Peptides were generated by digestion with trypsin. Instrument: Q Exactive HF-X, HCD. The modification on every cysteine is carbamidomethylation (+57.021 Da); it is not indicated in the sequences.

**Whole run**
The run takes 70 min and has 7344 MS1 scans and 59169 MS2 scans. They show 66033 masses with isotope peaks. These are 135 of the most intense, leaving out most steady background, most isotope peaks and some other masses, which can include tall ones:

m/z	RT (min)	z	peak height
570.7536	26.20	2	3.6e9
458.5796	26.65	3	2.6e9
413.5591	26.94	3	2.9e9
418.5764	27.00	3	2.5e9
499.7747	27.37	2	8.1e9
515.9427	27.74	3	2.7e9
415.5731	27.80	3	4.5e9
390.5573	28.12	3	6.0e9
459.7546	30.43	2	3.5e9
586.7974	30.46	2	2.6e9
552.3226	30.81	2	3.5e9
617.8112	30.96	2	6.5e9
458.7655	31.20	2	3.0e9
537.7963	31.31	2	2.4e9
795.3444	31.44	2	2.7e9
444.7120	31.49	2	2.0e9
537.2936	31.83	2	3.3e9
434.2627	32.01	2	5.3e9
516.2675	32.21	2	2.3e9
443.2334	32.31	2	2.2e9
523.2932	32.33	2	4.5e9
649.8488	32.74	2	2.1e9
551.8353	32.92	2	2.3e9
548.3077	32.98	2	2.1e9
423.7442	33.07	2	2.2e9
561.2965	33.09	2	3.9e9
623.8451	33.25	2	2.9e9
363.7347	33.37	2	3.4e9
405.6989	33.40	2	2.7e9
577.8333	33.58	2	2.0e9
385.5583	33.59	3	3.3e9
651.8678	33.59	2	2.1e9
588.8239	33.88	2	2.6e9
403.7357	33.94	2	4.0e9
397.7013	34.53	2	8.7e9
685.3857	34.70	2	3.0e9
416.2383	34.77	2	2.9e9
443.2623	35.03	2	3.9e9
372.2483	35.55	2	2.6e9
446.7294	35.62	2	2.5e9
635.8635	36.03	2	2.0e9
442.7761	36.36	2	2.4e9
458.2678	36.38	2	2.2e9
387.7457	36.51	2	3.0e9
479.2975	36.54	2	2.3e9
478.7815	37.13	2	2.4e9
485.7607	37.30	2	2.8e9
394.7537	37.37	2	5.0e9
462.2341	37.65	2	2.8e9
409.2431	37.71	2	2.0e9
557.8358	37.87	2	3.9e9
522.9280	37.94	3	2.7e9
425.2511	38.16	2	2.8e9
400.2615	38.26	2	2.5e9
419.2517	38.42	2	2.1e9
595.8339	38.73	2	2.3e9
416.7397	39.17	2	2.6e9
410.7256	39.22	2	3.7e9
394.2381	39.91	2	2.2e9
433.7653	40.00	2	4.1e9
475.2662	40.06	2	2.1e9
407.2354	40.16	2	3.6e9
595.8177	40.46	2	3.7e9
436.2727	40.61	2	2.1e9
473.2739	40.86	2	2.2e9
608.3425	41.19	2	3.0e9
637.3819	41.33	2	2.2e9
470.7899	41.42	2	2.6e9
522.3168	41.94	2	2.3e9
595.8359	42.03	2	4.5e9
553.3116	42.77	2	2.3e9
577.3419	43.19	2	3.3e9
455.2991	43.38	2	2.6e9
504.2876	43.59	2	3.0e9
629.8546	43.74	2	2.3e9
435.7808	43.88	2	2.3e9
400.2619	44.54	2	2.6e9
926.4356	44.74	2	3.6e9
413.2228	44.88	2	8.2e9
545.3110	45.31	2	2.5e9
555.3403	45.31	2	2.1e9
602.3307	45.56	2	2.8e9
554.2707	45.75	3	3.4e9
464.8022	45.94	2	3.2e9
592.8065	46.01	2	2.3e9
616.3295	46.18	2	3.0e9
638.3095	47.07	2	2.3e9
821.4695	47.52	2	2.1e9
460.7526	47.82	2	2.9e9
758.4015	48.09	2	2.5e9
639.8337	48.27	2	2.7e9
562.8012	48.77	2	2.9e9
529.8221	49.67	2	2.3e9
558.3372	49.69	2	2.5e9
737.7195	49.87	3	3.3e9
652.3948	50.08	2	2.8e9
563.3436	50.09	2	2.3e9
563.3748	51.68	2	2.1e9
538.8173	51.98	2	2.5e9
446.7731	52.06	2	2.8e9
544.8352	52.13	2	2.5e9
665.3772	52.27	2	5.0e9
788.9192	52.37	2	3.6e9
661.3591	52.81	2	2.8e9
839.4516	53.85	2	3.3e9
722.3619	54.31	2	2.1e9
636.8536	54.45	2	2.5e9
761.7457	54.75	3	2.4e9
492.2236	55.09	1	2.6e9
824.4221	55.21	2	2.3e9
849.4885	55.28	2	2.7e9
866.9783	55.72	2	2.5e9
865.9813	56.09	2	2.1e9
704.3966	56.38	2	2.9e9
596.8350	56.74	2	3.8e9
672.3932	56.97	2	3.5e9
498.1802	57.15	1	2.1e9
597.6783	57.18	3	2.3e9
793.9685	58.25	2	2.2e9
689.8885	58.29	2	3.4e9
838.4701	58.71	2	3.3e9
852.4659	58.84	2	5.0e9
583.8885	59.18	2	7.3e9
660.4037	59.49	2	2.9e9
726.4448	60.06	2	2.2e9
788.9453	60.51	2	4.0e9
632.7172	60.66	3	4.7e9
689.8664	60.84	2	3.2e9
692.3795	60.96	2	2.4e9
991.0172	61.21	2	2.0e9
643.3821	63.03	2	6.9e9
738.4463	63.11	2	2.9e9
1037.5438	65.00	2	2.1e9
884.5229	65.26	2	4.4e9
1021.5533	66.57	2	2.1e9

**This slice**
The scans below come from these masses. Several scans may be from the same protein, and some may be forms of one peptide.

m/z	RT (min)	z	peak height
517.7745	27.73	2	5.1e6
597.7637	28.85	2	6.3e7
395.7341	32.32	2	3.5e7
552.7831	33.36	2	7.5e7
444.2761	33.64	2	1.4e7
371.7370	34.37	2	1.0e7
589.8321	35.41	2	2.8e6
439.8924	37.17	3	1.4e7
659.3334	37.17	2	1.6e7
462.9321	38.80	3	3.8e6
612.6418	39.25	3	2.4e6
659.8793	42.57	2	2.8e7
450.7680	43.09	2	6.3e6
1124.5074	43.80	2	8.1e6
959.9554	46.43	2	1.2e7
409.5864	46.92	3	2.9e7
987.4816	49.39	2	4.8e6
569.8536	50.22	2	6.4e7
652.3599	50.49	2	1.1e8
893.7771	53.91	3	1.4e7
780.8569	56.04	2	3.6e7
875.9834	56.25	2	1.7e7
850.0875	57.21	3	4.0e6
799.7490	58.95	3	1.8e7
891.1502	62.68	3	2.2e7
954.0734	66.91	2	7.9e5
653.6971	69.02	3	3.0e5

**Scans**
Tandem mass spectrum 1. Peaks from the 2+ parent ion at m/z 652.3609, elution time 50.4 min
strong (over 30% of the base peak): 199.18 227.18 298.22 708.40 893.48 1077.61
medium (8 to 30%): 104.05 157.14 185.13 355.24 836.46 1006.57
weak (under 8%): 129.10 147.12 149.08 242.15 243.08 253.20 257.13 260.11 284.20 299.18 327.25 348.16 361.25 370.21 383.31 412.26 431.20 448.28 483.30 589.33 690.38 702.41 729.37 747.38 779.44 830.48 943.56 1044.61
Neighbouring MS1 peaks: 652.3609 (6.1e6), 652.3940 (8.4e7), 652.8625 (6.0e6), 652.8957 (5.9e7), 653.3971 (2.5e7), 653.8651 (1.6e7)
Matched peaks:
y1 +K 147.12
y5 589.33
y6 +L 702.41
y7 +Q 830.48
y8 +L 943.56
y9 +T 1044.61
b2 +MQ 260.11
y1-H2O 129.10
b2-NH3 243.08
imm(M) 104.05
Possible peptides:
1. MQTLQLIEEAK: 90%
Another precursor seems to contribute: LIAIGGAPYSTLK/2 at m/z 652.39, with b2 227.18, b3 298.22, y3 361.25, y4 448.28, y6 708.40, y7 779.44, y8 836.46, y9 893.48, y10 1006.57, y11 1077.61

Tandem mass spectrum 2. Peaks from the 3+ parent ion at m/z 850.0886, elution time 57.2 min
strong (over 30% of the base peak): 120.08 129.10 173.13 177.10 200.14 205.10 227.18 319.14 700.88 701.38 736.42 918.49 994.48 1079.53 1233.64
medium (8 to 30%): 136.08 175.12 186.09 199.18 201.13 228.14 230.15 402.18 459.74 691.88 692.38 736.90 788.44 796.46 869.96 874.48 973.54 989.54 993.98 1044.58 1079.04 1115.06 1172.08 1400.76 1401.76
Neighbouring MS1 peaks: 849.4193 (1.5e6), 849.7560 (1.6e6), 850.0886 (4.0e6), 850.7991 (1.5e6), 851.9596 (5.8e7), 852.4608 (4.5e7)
Matched peaks:
y1 +R 175.12
y5 692.38
y7 +PE 918.49
y7++ 459.74
y10 +PFA 1233.64
y16++ 993.98
y18++ +GI 1079.04
b2 +GF 205.10
b3 +N 319.14
a2 177.10
imm(F) 120.08
imm(Y) 136.08
y16++ isotope 994.48
y18++ isotope 1079.53
Possible peptides:
1. GFNAGIDDYMTKPFAPEELQFR at M+2: 90%

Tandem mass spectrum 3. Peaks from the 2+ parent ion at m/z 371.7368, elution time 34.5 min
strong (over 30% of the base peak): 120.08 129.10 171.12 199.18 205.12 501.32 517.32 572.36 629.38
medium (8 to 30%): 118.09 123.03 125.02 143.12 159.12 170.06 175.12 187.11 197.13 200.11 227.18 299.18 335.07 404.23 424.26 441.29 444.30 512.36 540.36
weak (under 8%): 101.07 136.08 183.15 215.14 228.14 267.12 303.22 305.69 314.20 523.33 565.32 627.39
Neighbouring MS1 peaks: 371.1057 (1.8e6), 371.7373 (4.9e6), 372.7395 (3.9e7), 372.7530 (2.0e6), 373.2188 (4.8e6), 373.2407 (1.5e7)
Matched peaks:
y1 +R 175.12
y4 +GLV 444.30
y5 +G 501.32
y6 +A 572.36
y7 +G 629.38
b2 +LG 171.12
b4 +AG 299.18
a2 143.12
int GGL 228.14
Possible peptides:
1. LGAGGLVR: 99%

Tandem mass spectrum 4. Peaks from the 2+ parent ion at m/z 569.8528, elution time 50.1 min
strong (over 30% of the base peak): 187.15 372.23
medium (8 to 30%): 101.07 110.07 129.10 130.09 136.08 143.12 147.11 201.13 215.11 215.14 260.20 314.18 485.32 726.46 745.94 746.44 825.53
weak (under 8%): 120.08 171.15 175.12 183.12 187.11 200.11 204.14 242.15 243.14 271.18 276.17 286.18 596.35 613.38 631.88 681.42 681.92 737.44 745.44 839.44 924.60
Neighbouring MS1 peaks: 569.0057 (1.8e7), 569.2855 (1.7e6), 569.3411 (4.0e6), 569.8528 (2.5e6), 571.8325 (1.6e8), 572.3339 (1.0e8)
Matched peaks:
y1 +K 147.11
y2 +G 204.14
y4 +PA 372.23
y5 +L 485.32
y6 +Q 613.38
y7 +L 726.46
y8 +V 825.53
y9 +V 924.60
b2 +VD 215.11
b3 +V 314.18
y1-H2O 129.10
y1-NH3 130.09
y6-NH3 596.35
a2 187.11
a3 286.18
imm(Q) 101.07
Possible peptides:
1. VDVVLQLPAGK: 99%

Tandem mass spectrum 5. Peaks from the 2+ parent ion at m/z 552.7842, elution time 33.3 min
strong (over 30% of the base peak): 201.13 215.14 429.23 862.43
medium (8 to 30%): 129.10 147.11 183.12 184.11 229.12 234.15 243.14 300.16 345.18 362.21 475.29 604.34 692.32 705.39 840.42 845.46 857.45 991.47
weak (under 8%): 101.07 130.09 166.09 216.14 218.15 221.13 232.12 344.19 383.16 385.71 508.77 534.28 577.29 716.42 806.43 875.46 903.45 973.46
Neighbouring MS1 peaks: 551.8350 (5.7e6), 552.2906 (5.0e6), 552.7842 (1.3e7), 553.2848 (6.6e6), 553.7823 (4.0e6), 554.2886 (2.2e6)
Matched peaks:
y1 +K 147.11
y2 +A 218.15
y5 +TEE 577.29
y6 +D 692.32
y8 +GI 862.43
y9 +E 991.47
b2 +IE 243.14
b3 +G 300.16
y1-H2O 129.10
y1-NH3 130.09
y2-NH3 201.13
y9-H2O 973.46
a2 215.14
int ID 229.12
Possible peptides:
1. IEGIDTEEAK: 99%

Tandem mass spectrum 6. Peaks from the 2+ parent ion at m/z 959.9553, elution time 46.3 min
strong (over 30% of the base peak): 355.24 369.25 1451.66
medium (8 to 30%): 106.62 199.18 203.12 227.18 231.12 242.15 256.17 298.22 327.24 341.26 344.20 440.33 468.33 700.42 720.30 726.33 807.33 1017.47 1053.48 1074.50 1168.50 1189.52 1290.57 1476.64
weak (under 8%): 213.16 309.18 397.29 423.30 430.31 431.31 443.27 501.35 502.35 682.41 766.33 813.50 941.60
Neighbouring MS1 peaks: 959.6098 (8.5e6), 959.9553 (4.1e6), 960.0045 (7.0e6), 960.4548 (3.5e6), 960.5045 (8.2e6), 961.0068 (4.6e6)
Matched peaks:
y6 720.30
y7 +S 807.33
y9 +PI 1017.47
y10 +G 1074.50
y11 +D 1189.52
y12 +T 1290.57
y14 +GE 1476.64
b2 +MV 231.12
b3 +I 344.20
b4 +V 443.27
a2 203.12
Possible peptides:
1. MVIVGETDGPISPCGACR: 99%
Another precursor seems to contribute: LIAAVPSVDTSVCSQESR/2 at m/z 960.00, with b2 227.18, b3 298.22, b4 369.25, b5 468.33, y6 766.33, y9 1053.48, y10 1168.50, y13 1451.66

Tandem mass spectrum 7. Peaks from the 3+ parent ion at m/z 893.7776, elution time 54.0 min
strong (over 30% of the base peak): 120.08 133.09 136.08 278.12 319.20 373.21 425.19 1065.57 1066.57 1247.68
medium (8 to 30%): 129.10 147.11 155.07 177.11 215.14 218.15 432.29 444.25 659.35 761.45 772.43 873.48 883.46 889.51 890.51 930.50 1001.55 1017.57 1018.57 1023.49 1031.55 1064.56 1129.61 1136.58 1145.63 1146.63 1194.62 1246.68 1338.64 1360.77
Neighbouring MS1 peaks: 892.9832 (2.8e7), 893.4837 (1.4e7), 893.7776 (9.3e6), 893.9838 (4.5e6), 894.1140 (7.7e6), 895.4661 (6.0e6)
Matched peaks:
y1 +K 147.11
y3 +PE 373.21
y4 +A 444.25
y6 +SQ 659.35
y7 +L 772.43
y8 +T 873.48
y9 +G 930.50
y10 +T 1031.55
y11 +Y 1194.62
b9 1023.49
b10 +I 1136.58
b12 +SD 1338.64
y1-H2O 129.10
a2 215.14
imm(F) 120.08
imm(Y) 136.08
Possible peptides:
1. EIEGSEHQLISDFYTGTLSQAPEK: 99%
Another precursor seems to contribute: YNFLTQQQTDLLTAK/2 at m/z 892.49, with y2 218.15, b2 278.12, y3 319.20, b3 425.19, y4 432.29, y7 761.45, y8 889.51, y9 1017.57, y10 1145.63, y11 1246.68

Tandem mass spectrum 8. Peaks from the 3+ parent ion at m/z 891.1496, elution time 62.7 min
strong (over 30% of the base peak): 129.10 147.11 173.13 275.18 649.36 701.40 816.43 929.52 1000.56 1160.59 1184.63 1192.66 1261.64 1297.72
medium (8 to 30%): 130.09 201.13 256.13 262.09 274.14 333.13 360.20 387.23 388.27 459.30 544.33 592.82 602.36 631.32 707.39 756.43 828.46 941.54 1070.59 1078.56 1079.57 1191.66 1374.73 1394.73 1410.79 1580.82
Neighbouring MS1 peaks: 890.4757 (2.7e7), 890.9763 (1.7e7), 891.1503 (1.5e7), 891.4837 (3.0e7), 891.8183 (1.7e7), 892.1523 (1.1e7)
Matched peaks:
y1 +K 147.11
y3 +GA 275.18
y4 +L 388.27
y5 +A 459.30
y7 +NQ 701.40
y8 +D 816.43
y9 +L 929.52
y10 +A 1000.56
y11 +C 1160.59
y12 +T 1261.64
y12++ 631.32
y13 +I 1374.73
b6 602.36
b8 +PE 828.46
b9 +I 941.54
b10 +E 1070.59
b11 +N 1184.63
b11++ 592.82
b12 +L 1297.72
b12++ 649.36
b13 +I 1410.79
b14++ +T 756.43
y1-H2O 129.10
y1-NH3 130.09
y2-NH3 201.13
int SVS-H2O 256.13
int TC 262.09
int SVS 274.14
int TCA 333.13
int LSVS 387.23
Possible peptides:
1. KLSVSSPEIENLITCALDNQALGAK: 99%
Another precursor seems to contribute: TVSSDVIEELYALGQR/2 at m/z 890.47, with y3 360.20, y5 544.33, y6 707.39, y9 1078.56, y10 1191.66

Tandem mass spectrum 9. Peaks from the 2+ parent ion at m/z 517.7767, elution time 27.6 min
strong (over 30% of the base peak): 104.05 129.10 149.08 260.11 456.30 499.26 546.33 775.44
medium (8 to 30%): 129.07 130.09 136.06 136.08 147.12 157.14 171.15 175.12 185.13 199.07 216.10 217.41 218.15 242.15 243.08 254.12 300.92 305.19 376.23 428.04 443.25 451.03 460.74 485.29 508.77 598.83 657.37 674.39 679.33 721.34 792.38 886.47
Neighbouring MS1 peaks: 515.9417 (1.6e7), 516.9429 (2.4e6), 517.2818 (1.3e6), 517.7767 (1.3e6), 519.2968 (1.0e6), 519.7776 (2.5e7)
Matched peaks:
y1 +K 147.12
y2 +A 218.15
y3 +S 305.19
y4 +A 376.23
y6 +GI 546.33
y7 +Q 674.39
y8 +T 775.44
b2 +MQ 260.11
y1-H2O 129.10
y1-NH3 130.09
y7-NH3 657.37
y9-NH3 886.47
y9-H2O++ 443.25
b2-NH3 243.08
p-H2O++ 508.77
int IA-CO 157.14
int IA 185.13
int GIA 242.15
imm(M) 104.05
Possible peptides:
1. MQTQGIASAK: 99%

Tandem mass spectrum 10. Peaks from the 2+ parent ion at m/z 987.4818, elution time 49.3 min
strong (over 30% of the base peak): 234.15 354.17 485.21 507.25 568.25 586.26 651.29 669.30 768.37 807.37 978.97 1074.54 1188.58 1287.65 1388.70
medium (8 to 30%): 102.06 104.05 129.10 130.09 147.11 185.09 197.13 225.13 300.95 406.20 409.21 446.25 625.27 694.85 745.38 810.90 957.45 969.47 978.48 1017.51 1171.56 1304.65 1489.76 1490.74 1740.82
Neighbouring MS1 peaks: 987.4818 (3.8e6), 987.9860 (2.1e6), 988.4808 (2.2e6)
Matched peaks:
y1 +K 147.11
y2 +S 234.15
y4 +GD 406.20
y5 +T 507.25
y7 +HY 807.37
y9 +PI 1017.51
y10 +G 1074.54
y11 +N 1188.58
y12 +V 1287.65
y13 +T 1388.70
y13++ 694.85
y14 +T 1489.76
y14++ 745.38
y15++ +M 810.90
b2 +(pyro)-QI 225.13
b3 +E 354.17
b4 +M 485.21
b5 +T 586.26
b9 957.45
b12 +PIH 1304.65
b16 1740.82
y1-H2O 129.10
y1-NH3 130.09
y11-NH3 1171.56
b5-H2O 568.25
b6-H2O 669.30
b7-H2O 768.37
a2 197.13
p-H2O++ 978.48
p-NH3++ 978.97
imm(E) 102.06
imm(M) 104.05
Possible peptides:
1. (pyro)-QIEMTTVNGPIHYTGDSK: 99%

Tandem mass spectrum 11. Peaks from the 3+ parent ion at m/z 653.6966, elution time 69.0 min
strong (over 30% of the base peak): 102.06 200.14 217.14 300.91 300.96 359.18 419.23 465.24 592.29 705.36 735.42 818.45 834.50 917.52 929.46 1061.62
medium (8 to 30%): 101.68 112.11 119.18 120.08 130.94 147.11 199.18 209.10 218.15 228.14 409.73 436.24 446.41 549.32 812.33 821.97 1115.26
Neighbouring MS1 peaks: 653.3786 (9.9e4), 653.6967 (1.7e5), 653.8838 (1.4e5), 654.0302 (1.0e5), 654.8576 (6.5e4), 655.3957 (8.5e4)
Matched peaks:
y1 +K 147.11
y2 +A 218.15
y5 +ENM 592.29
y6 +L 705.36
y7 +L 818.45
y7++ 409.73
y8 +V 917.52
b9 929.46
y2-H2O 200.14
imm(E) 102.06
Possible peptides:
1. QGVITTEEALVLLENMAK: 90%
Another precursor seems to contribute: MINIVSVLFNR/2 at m/z 653.38, with b3 359.18, y3 436.24, y4 549.32, y6 735.42, y7 834.50, y9 1061.62

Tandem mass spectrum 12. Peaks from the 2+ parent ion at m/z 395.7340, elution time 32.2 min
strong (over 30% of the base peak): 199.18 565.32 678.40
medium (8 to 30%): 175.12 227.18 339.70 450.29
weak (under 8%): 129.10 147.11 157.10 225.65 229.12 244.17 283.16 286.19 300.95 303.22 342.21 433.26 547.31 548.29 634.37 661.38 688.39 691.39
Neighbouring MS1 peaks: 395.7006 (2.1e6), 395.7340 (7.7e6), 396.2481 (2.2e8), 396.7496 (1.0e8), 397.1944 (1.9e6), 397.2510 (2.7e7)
Matched peaks:
y1 +K 147.11
y6 634.37
y7 +G 691.39
b2 +VG 157.10
a2 129.10
Possible peptides:
1. VGAALMTK: 90%

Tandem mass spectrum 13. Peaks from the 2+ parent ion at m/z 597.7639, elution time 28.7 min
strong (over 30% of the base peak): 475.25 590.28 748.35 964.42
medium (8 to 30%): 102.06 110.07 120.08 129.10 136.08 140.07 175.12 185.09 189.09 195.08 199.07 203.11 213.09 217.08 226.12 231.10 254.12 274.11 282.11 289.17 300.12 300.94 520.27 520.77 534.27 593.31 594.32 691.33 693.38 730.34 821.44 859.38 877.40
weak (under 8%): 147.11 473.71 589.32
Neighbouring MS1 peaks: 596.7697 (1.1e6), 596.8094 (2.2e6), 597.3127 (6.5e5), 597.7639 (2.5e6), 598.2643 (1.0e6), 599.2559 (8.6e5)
Matched peaks:
y1 +R 175.12
y2 +N 289.17
y3 +W 475.25
y4 +D 590.28
y5 +T 691.33
y6 +G 748.35
y7 +E 877.40
y8 +S 964.42
b2 +ET 231.10
y6-H2O 730.34
y7-H2O 859.38
y8-H2O++ 473.71
b2-H2O 213.09
b3-H2O 300.12
a1 102.06
a2 203.11
int TS 189.09
int SE-H2O 199.07
int SE 217.08
int SEG 274.11
Possible peptides:
1. ETSEGTDWNR: 99%

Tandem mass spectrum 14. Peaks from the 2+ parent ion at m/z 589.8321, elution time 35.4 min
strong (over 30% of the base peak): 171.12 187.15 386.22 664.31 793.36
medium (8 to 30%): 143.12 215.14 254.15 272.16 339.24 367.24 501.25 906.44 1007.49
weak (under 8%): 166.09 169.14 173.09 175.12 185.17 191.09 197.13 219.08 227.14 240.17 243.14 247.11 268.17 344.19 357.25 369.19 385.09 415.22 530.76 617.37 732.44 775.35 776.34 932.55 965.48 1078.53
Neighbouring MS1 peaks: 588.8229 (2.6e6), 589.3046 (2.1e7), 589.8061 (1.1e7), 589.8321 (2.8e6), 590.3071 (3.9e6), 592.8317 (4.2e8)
Matched peaks: no assignments
Possible peptides: no peptide assigned

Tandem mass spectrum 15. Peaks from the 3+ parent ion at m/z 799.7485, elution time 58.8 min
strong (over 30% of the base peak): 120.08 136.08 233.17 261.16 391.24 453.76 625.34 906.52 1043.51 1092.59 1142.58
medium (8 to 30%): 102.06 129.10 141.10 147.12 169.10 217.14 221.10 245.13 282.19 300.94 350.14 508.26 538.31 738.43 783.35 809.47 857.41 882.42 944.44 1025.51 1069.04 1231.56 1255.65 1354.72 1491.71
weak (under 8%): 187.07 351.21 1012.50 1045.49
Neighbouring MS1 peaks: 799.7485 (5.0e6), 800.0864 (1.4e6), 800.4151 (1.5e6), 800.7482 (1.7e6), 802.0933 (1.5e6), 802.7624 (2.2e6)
Matched peaks:
y1 +K 147.12
y3 +PF 391.24
y4 +F 538.31
y5 +S 625.34
y6 +I 738.43
y7 +A 809.47
y8 +P 906.52
y8++ 453.76
y10 +GE 1092.59
y11 +Y 1255.65
y12 +V 1354.72
y18++ 1012.50
y19++ +L 1069.04
b2 +FI 261.16
b7 857.41
b8 +S 944.44
b9 +V 1043.51
b10 +V 1142.58
b13 +YGE 1491.71
y1-H2O 129.10
b9-H2O 1025.51
a2 233.17
int PA-CO 141.10
int PA 169.10
int GE 187.07
int FP-CO 217.14
int YG 221.10
int FP 245.13
int PAI 282.19
int YGE 350.14
imm(E) 102.06
imm(F) 120.08
imm(Y) 136.08
Possible peptides:
1. FILCGEHSVVYGEPAISFPFK: 99%

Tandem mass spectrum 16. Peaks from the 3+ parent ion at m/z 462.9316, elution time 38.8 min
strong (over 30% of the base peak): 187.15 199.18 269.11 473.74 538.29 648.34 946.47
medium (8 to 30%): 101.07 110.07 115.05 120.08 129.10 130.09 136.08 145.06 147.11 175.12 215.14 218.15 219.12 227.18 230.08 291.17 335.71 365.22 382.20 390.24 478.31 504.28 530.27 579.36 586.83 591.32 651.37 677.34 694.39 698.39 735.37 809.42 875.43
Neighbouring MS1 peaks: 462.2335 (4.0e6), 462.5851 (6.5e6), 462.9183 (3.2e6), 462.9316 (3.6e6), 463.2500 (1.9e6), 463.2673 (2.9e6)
Matched peaks:
y1 +R 175.12
y7 875.43
y8 +A 946.47
y8++ 473.74
y10++ +LI 586.83
b2 +TI 215.14
a2 187.15
Possible peptides:
1. TILIADDDKNIR: 90%
Another precursor seems to contribute: MHIVGLSGSNVGSK/3 at m/z 462.59, with y1 147.11, b2 269.11, y3 291.17, b3 382.20, y4 390.24, y5 504.28, b5 538.29, y6 591.32, y7 648.34, b6 651.37, y8 735.37

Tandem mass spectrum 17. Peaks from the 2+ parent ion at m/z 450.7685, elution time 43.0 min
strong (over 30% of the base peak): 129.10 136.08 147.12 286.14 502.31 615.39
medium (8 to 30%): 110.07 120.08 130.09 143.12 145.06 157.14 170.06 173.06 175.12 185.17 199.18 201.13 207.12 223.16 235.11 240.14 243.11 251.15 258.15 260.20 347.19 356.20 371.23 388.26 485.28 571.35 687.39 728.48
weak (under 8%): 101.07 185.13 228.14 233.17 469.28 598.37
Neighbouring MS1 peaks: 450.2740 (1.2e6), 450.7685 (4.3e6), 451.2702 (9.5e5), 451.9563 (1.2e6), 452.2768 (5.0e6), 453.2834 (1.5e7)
Matched peaks:
y1 +K 147.12
y2 +L 260.20
y3 +Q 388.26
y4 +N 502.31
y5 +I 615.39
y6 +L 728.48
b2 +DG 173.06
b3 +L 286.14
y1-H2O 129.10
y1-NH3 130.09
y3-NH3 371.23
y4-NH3 485.28
y5-NH3 598.37
a2 145.06
a3 258.15
int IN 228.14
int NQ 243.11
int INQ 356.20
int LINQ 469.28
imm(Q) 101.07
Possible peptides:
1. DGLINQLK: 99%

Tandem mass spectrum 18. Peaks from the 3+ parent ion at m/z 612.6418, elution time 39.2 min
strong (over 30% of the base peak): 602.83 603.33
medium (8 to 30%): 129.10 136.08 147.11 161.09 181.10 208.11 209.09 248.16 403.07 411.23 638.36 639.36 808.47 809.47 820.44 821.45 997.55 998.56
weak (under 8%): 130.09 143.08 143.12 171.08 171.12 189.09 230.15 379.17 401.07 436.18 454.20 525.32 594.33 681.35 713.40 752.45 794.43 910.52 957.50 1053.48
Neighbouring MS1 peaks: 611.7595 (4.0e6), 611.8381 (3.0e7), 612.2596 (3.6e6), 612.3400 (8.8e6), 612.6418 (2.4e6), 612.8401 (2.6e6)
Matched peaks: no assignments
Possible peptides: no reliable match

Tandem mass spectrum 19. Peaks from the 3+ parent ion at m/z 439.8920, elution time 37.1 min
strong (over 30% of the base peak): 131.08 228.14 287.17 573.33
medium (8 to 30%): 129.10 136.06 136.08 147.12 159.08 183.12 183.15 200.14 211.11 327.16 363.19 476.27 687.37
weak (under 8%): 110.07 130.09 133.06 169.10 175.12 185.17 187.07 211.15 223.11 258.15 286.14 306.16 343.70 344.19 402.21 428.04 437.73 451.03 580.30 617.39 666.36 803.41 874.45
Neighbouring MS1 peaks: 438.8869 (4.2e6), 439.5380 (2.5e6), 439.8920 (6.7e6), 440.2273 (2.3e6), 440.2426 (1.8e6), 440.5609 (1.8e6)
Matched peaks:
y1 +K 147.12
y5 666.36
y6 +H 803.41
y6++ 402.21
y7 +A 874.45
y7++ 437.73
y10++ +ADV 580.30
b2 +SA 159.08
y1-H2O 129.10
y1-NH3 130.09
y2-NH3 258.15
a2 131.08
int ADV 286.14
imm(H) 110.07
imm(Y) 136.08
Possible peptides:
1. SAADVAHDYLQK: 90%

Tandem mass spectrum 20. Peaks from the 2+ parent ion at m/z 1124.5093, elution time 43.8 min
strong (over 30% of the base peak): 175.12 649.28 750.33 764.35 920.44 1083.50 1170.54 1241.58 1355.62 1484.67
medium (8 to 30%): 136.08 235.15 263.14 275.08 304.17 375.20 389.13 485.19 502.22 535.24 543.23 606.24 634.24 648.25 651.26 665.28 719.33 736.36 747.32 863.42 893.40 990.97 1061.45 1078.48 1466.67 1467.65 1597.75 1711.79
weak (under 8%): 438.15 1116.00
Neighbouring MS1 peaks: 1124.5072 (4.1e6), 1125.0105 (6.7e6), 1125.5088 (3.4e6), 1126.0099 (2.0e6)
Matched peaks:
y1 +R 175.12
y2 +E 304.17
y3 +A 375.20
y4 +C 535.24
y5 +N 649.28
y6 +T 750.33
y7 +L 863.42
y8 +G 920.44
y9 +Y 1083.50
y10 +S 1170.54
y11 +A 1241.58
y12 +N 1355.62
y13 +E 1484.67
y14 +I 1597.75
y15 +N 1711.79
b2 +VY 263.14
b6 651.26
b7 +I 764.35
b8 +E 893.40
b10 +NA 1078.48
y13-H2O 1466.67
y13-NH3 1467.65
b6-NH3 634.24
b7-NH3 747.32
b10-NH3 1061.45
a2 235.15
a7 736.36
p-NH3++ 1116.00
int CN 275.08
int GGCN 389.13
int YGGC 438.15
imm(Y) 136.08
Possible peptides:
1. VYGGCNIENASYGLTNCAER: 99%

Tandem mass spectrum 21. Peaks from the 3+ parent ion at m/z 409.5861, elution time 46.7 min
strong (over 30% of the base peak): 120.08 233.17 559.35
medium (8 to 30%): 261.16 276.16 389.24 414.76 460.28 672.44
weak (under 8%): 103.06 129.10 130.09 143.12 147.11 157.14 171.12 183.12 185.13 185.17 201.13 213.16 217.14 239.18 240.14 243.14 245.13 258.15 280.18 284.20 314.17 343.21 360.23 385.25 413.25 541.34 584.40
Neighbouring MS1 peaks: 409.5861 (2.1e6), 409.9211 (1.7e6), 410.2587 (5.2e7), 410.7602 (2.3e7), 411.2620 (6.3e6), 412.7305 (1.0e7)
Matched peaks:
y3 +PAR 343.21
y5 +LK 584.40
y7++ +PF 414.76
a2 201.13
imm(F) 120.08
Possible peptides:
1. EVAVPFLKPAR: 50%
2. something unlisted: 50%

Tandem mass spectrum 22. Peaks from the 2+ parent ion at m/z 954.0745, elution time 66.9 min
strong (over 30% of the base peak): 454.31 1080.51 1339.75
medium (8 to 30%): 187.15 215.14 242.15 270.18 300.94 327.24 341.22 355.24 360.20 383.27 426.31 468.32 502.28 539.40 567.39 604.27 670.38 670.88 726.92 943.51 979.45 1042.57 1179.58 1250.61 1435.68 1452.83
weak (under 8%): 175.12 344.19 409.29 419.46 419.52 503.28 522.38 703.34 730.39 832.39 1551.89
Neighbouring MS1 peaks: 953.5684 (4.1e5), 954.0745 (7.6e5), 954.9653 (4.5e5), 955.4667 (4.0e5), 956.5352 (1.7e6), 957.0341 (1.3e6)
Matched peaks:
y1 +R 175.12
y5 502.28
y13++ 670.88
b3 +AIG 242.15
b4 +L 355.24
b5 +V 454.31
b6 +L 567.39
a4 327.24
a5 426.31
a6 539.40
Possible peptides:
1. AIGLVLPSLQGKLDGAAQR: 90%

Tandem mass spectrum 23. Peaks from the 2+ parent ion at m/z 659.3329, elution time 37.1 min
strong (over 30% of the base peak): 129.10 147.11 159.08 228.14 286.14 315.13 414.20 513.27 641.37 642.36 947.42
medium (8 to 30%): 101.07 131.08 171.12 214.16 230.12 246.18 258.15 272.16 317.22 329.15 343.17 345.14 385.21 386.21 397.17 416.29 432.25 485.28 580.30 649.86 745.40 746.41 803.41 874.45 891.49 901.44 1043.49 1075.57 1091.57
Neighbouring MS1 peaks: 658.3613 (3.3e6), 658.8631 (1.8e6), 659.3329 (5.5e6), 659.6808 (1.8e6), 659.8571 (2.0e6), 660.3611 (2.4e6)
Same neutral mass as scan 19, at another charge and at about the same time. The peaks in common include scan 19's b2, y1, y6, y7 and y10++.
Matched peaks:
y1 +K 147.11
y6 803.41
y7 +A 874.45
y10++ +ADV 580.30
b2 +SA 159.08
b3 +A 230.12
b4 +D 345.14
b10 1043.49
y1-H2O 129.10
y2-NH3 258.15
a2 131.08
int ADV 286.14
imm(Q) 101.07
Possible peptides:
1. SAADVAHDYLQK: 99%

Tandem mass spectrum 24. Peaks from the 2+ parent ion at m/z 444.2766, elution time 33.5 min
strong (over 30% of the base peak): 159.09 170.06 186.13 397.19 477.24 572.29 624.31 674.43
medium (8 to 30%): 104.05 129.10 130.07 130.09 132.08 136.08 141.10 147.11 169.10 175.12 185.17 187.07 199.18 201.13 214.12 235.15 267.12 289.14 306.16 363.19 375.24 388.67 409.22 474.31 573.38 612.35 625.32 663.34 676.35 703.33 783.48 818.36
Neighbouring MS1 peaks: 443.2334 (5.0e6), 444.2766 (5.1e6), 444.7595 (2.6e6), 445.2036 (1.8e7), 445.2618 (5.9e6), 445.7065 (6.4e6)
Matched peaks:
y1 +R 175.12
y3 +VT 375.24
y4 +V 474.31
y5 +V 573.38
y6 +T 674.43
b2 +NV 214.12
a2 186.13
Possible peptides:
1. NVTVVVTR: 99%

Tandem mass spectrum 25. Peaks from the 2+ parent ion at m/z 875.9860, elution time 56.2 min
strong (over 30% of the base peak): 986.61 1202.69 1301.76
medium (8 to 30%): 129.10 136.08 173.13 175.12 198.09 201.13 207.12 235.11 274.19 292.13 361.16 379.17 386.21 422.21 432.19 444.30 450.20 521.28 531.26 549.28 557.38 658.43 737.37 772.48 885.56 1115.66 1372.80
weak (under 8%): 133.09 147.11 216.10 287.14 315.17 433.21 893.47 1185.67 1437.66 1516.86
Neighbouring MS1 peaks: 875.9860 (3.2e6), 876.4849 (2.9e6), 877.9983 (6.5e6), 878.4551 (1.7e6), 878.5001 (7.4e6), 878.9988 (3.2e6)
Matched peaks:
y1 +R 175.12
y2 +V 274.19
y4 +GI 444.30
y5 +I 557.38
y6 +T 658.43
y7 +N 772.48
y8 +L 885.56
y9 +T 986.61
y10 +E 1115.66
y11 +S 1202.69
y12 +V 1301.76
y13 +A 1372.80
y15 +GS 1516.86
b2 +AY 235.11
b3 +G 292.13
b4 +S 379.17
b5 +A 450.20
b6 +V 549.28
y11-NH3 1185.67
b4-H2O 361.16
b5-H2O 432.19
b6-H2O 531.26
a2 207.12
a5 422.21
a6 521.28
int NT-H2O 198.09
int NT 216.10
int GSAV 315.17
int NTIG 386.21
imm(Y) 136.08
Possible peptides:
1. AYGSAVSETLNTIGIVR: 99%

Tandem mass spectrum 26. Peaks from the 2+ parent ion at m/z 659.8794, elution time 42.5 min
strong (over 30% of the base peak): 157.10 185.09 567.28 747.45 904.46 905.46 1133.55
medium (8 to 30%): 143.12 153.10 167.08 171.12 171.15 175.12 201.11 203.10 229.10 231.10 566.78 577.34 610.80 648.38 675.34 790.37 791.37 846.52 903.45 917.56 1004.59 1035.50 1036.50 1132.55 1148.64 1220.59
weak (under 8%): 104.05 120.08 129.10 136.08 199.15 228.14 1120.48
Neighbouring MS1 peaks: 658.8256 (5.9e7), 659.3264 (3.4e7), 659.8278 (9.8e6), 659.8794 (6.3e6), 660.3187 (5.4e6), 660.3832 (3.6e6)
Matched peaks:
y1 +R 175.12
y5 577.34
y6 +A 648.38
y7 +V 747.45
y8 +V 846.52
y9 +A 917.56
y10 +S 1004.59
y12 +GS 1148.64
b2 +GL 171.12
b3 +G 228.14
b2-H2O 153.10
a2 143.12
Possible peptides:
1. GLGSSAVVATSITR: 99%

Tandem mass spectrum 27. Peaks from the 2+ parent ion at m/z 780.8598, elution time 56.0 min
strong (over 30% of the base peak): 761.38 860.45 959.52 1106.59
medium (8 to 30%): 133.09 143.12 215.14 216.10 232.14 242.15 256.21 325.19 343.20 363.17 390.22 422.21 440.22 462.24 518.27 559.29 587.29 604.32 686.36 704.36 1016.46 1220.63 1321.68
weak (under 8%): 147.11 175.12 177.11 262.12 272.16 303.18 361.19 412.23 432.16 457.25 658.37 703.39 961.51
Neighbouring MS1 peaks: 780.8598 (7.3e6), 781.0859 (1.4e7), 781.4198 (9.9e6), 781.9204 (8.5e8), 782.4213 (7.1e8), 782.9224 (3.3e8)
Matched peaks:
y1 +K 147.11
y9 1016.46
b4 432.16
y4-H2O 462.24
Possible peptides:
1. MGDQIGSFMNDAFK: 60%
2. something unlisted: 40%

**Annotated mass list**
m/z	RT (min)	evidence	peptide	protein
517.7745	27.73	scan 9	MQTQGIASAK	mvk
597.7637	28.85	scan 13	ETSEGTDWNR	Uncharacterized protein (A0A1D2LSZ7)
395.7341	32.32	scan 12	VGAALMTK	cdd
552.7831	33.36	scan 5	IEGIDTEEAK	Uncharacterized protein (A0A1D2LSZ7)
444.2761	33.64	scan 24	NVTVVVTR	yvyE
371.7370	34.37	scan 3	LGAGGLVR	yvyE
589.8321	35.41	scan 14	unlabelled	-
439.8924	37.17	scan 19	SAADVAHDYLQK	Probable ergothioneine transporter EgtUBC (A0A1D2LYL4)
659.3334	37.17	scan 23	SAADVAHDYLQK	Probable ergothioneine transporter EgtUBC (A0A1D2LYL4)
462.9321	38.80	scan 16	TILIADDDKNIR	Heme response regulator HssR (A0A1D2K8M2)
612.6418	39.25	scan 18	unlabelled	-
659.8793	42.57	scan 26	GLGSSAVVATSITR	mvk
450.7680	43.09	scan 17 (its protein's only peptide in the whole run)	DGLINQLK	Putative integral inner membrane protein (A0A2X0PVC3) (rests on one peptide)
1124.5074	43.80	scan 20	VYGGCNIENASYGLTNCAER	cdd
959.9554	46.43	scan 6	MVIVGETDGPISPCGACR	cdd
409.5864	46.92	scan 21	EVAVPFLKPAR (uncertain)	Uncharacterized protein (A0A1D2LSZ7), if the peptide is right
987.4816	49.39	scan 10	(pyro)-QIEMTTVNGPIHYTGDSK	Uncharacterized protein (A0A1D2LSZ7)
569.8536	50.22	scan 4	VDVVLQLPAGK	Uncharacterized protein (A0A1D2LSZ7)
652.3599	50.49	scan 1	MQTLQLIEEAK	cdd
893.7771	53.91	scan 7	EIEGSEHQLISDFYTGTLSQAPEK	mvk
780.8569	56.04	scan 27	MGDQIGSFMNDAFK (uncertain)	Uncharacterized protein (A0A1D2LSZ7), if the peptide is right
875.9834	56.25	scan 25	AYGSAVSETLNTIGIVR	yvyE
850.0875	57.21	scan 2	GFNAGIDDYMTKPFAPEELQFR at M+2	Heme response regulator HssR (A0A1D2K8M2)
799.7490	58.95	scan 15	FILCGEHSVVYGEPAISFPFK	mvk
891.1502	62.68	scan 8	KLSVSSPEIENLITCALDNQALGAK	mvk
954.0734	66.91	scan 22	AIGLVLPSLQGKLDGAAQR	gap
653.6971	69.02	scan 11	QGVITTEEALVLLENMAK	Uncharacterized protein (A0A1D2LSZ7)

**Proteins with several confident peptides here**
- Scans 1, 6, 12 and 20: 4 peptides of Cytidine deaminase (cdd, A0A1D2LUU6). These scans cover residues 1-11, 26-33, 37-56 and 73-90 of its 131 residues.
- Scans 2 and 16: 2 peptides of Heme response regulator HssR (CNY62_08885, A0A1D2K8M2). These scans cover residues 3-14 and 90-111 of its 223 residues.
- Scans 3, 24 and 25: 3 peptides of Putative translation regulator (yvyE, A0A1D2LSU4). These scans cover residues 93-100 and 107-131 of its 212 residues.
- Scans 4, 5, 10, 11 and 13: 5 peptides of Uncharacterized protein (CNY62_07170, A0A1D2LSZ7). These scans cover residues 14-31, 85-94, 201-211, 271-288 and 303-312 of its 392 residues. Scans 21 and 27 may belong here too.
- Scans 7, 8, 9, 15 and 26: 5 peptides of Mevalonate kinase (mvk, A0A1D2LEX1). These scans cover residues 1-31, 41-64, 98-111 and 243-267 of its 309 residues.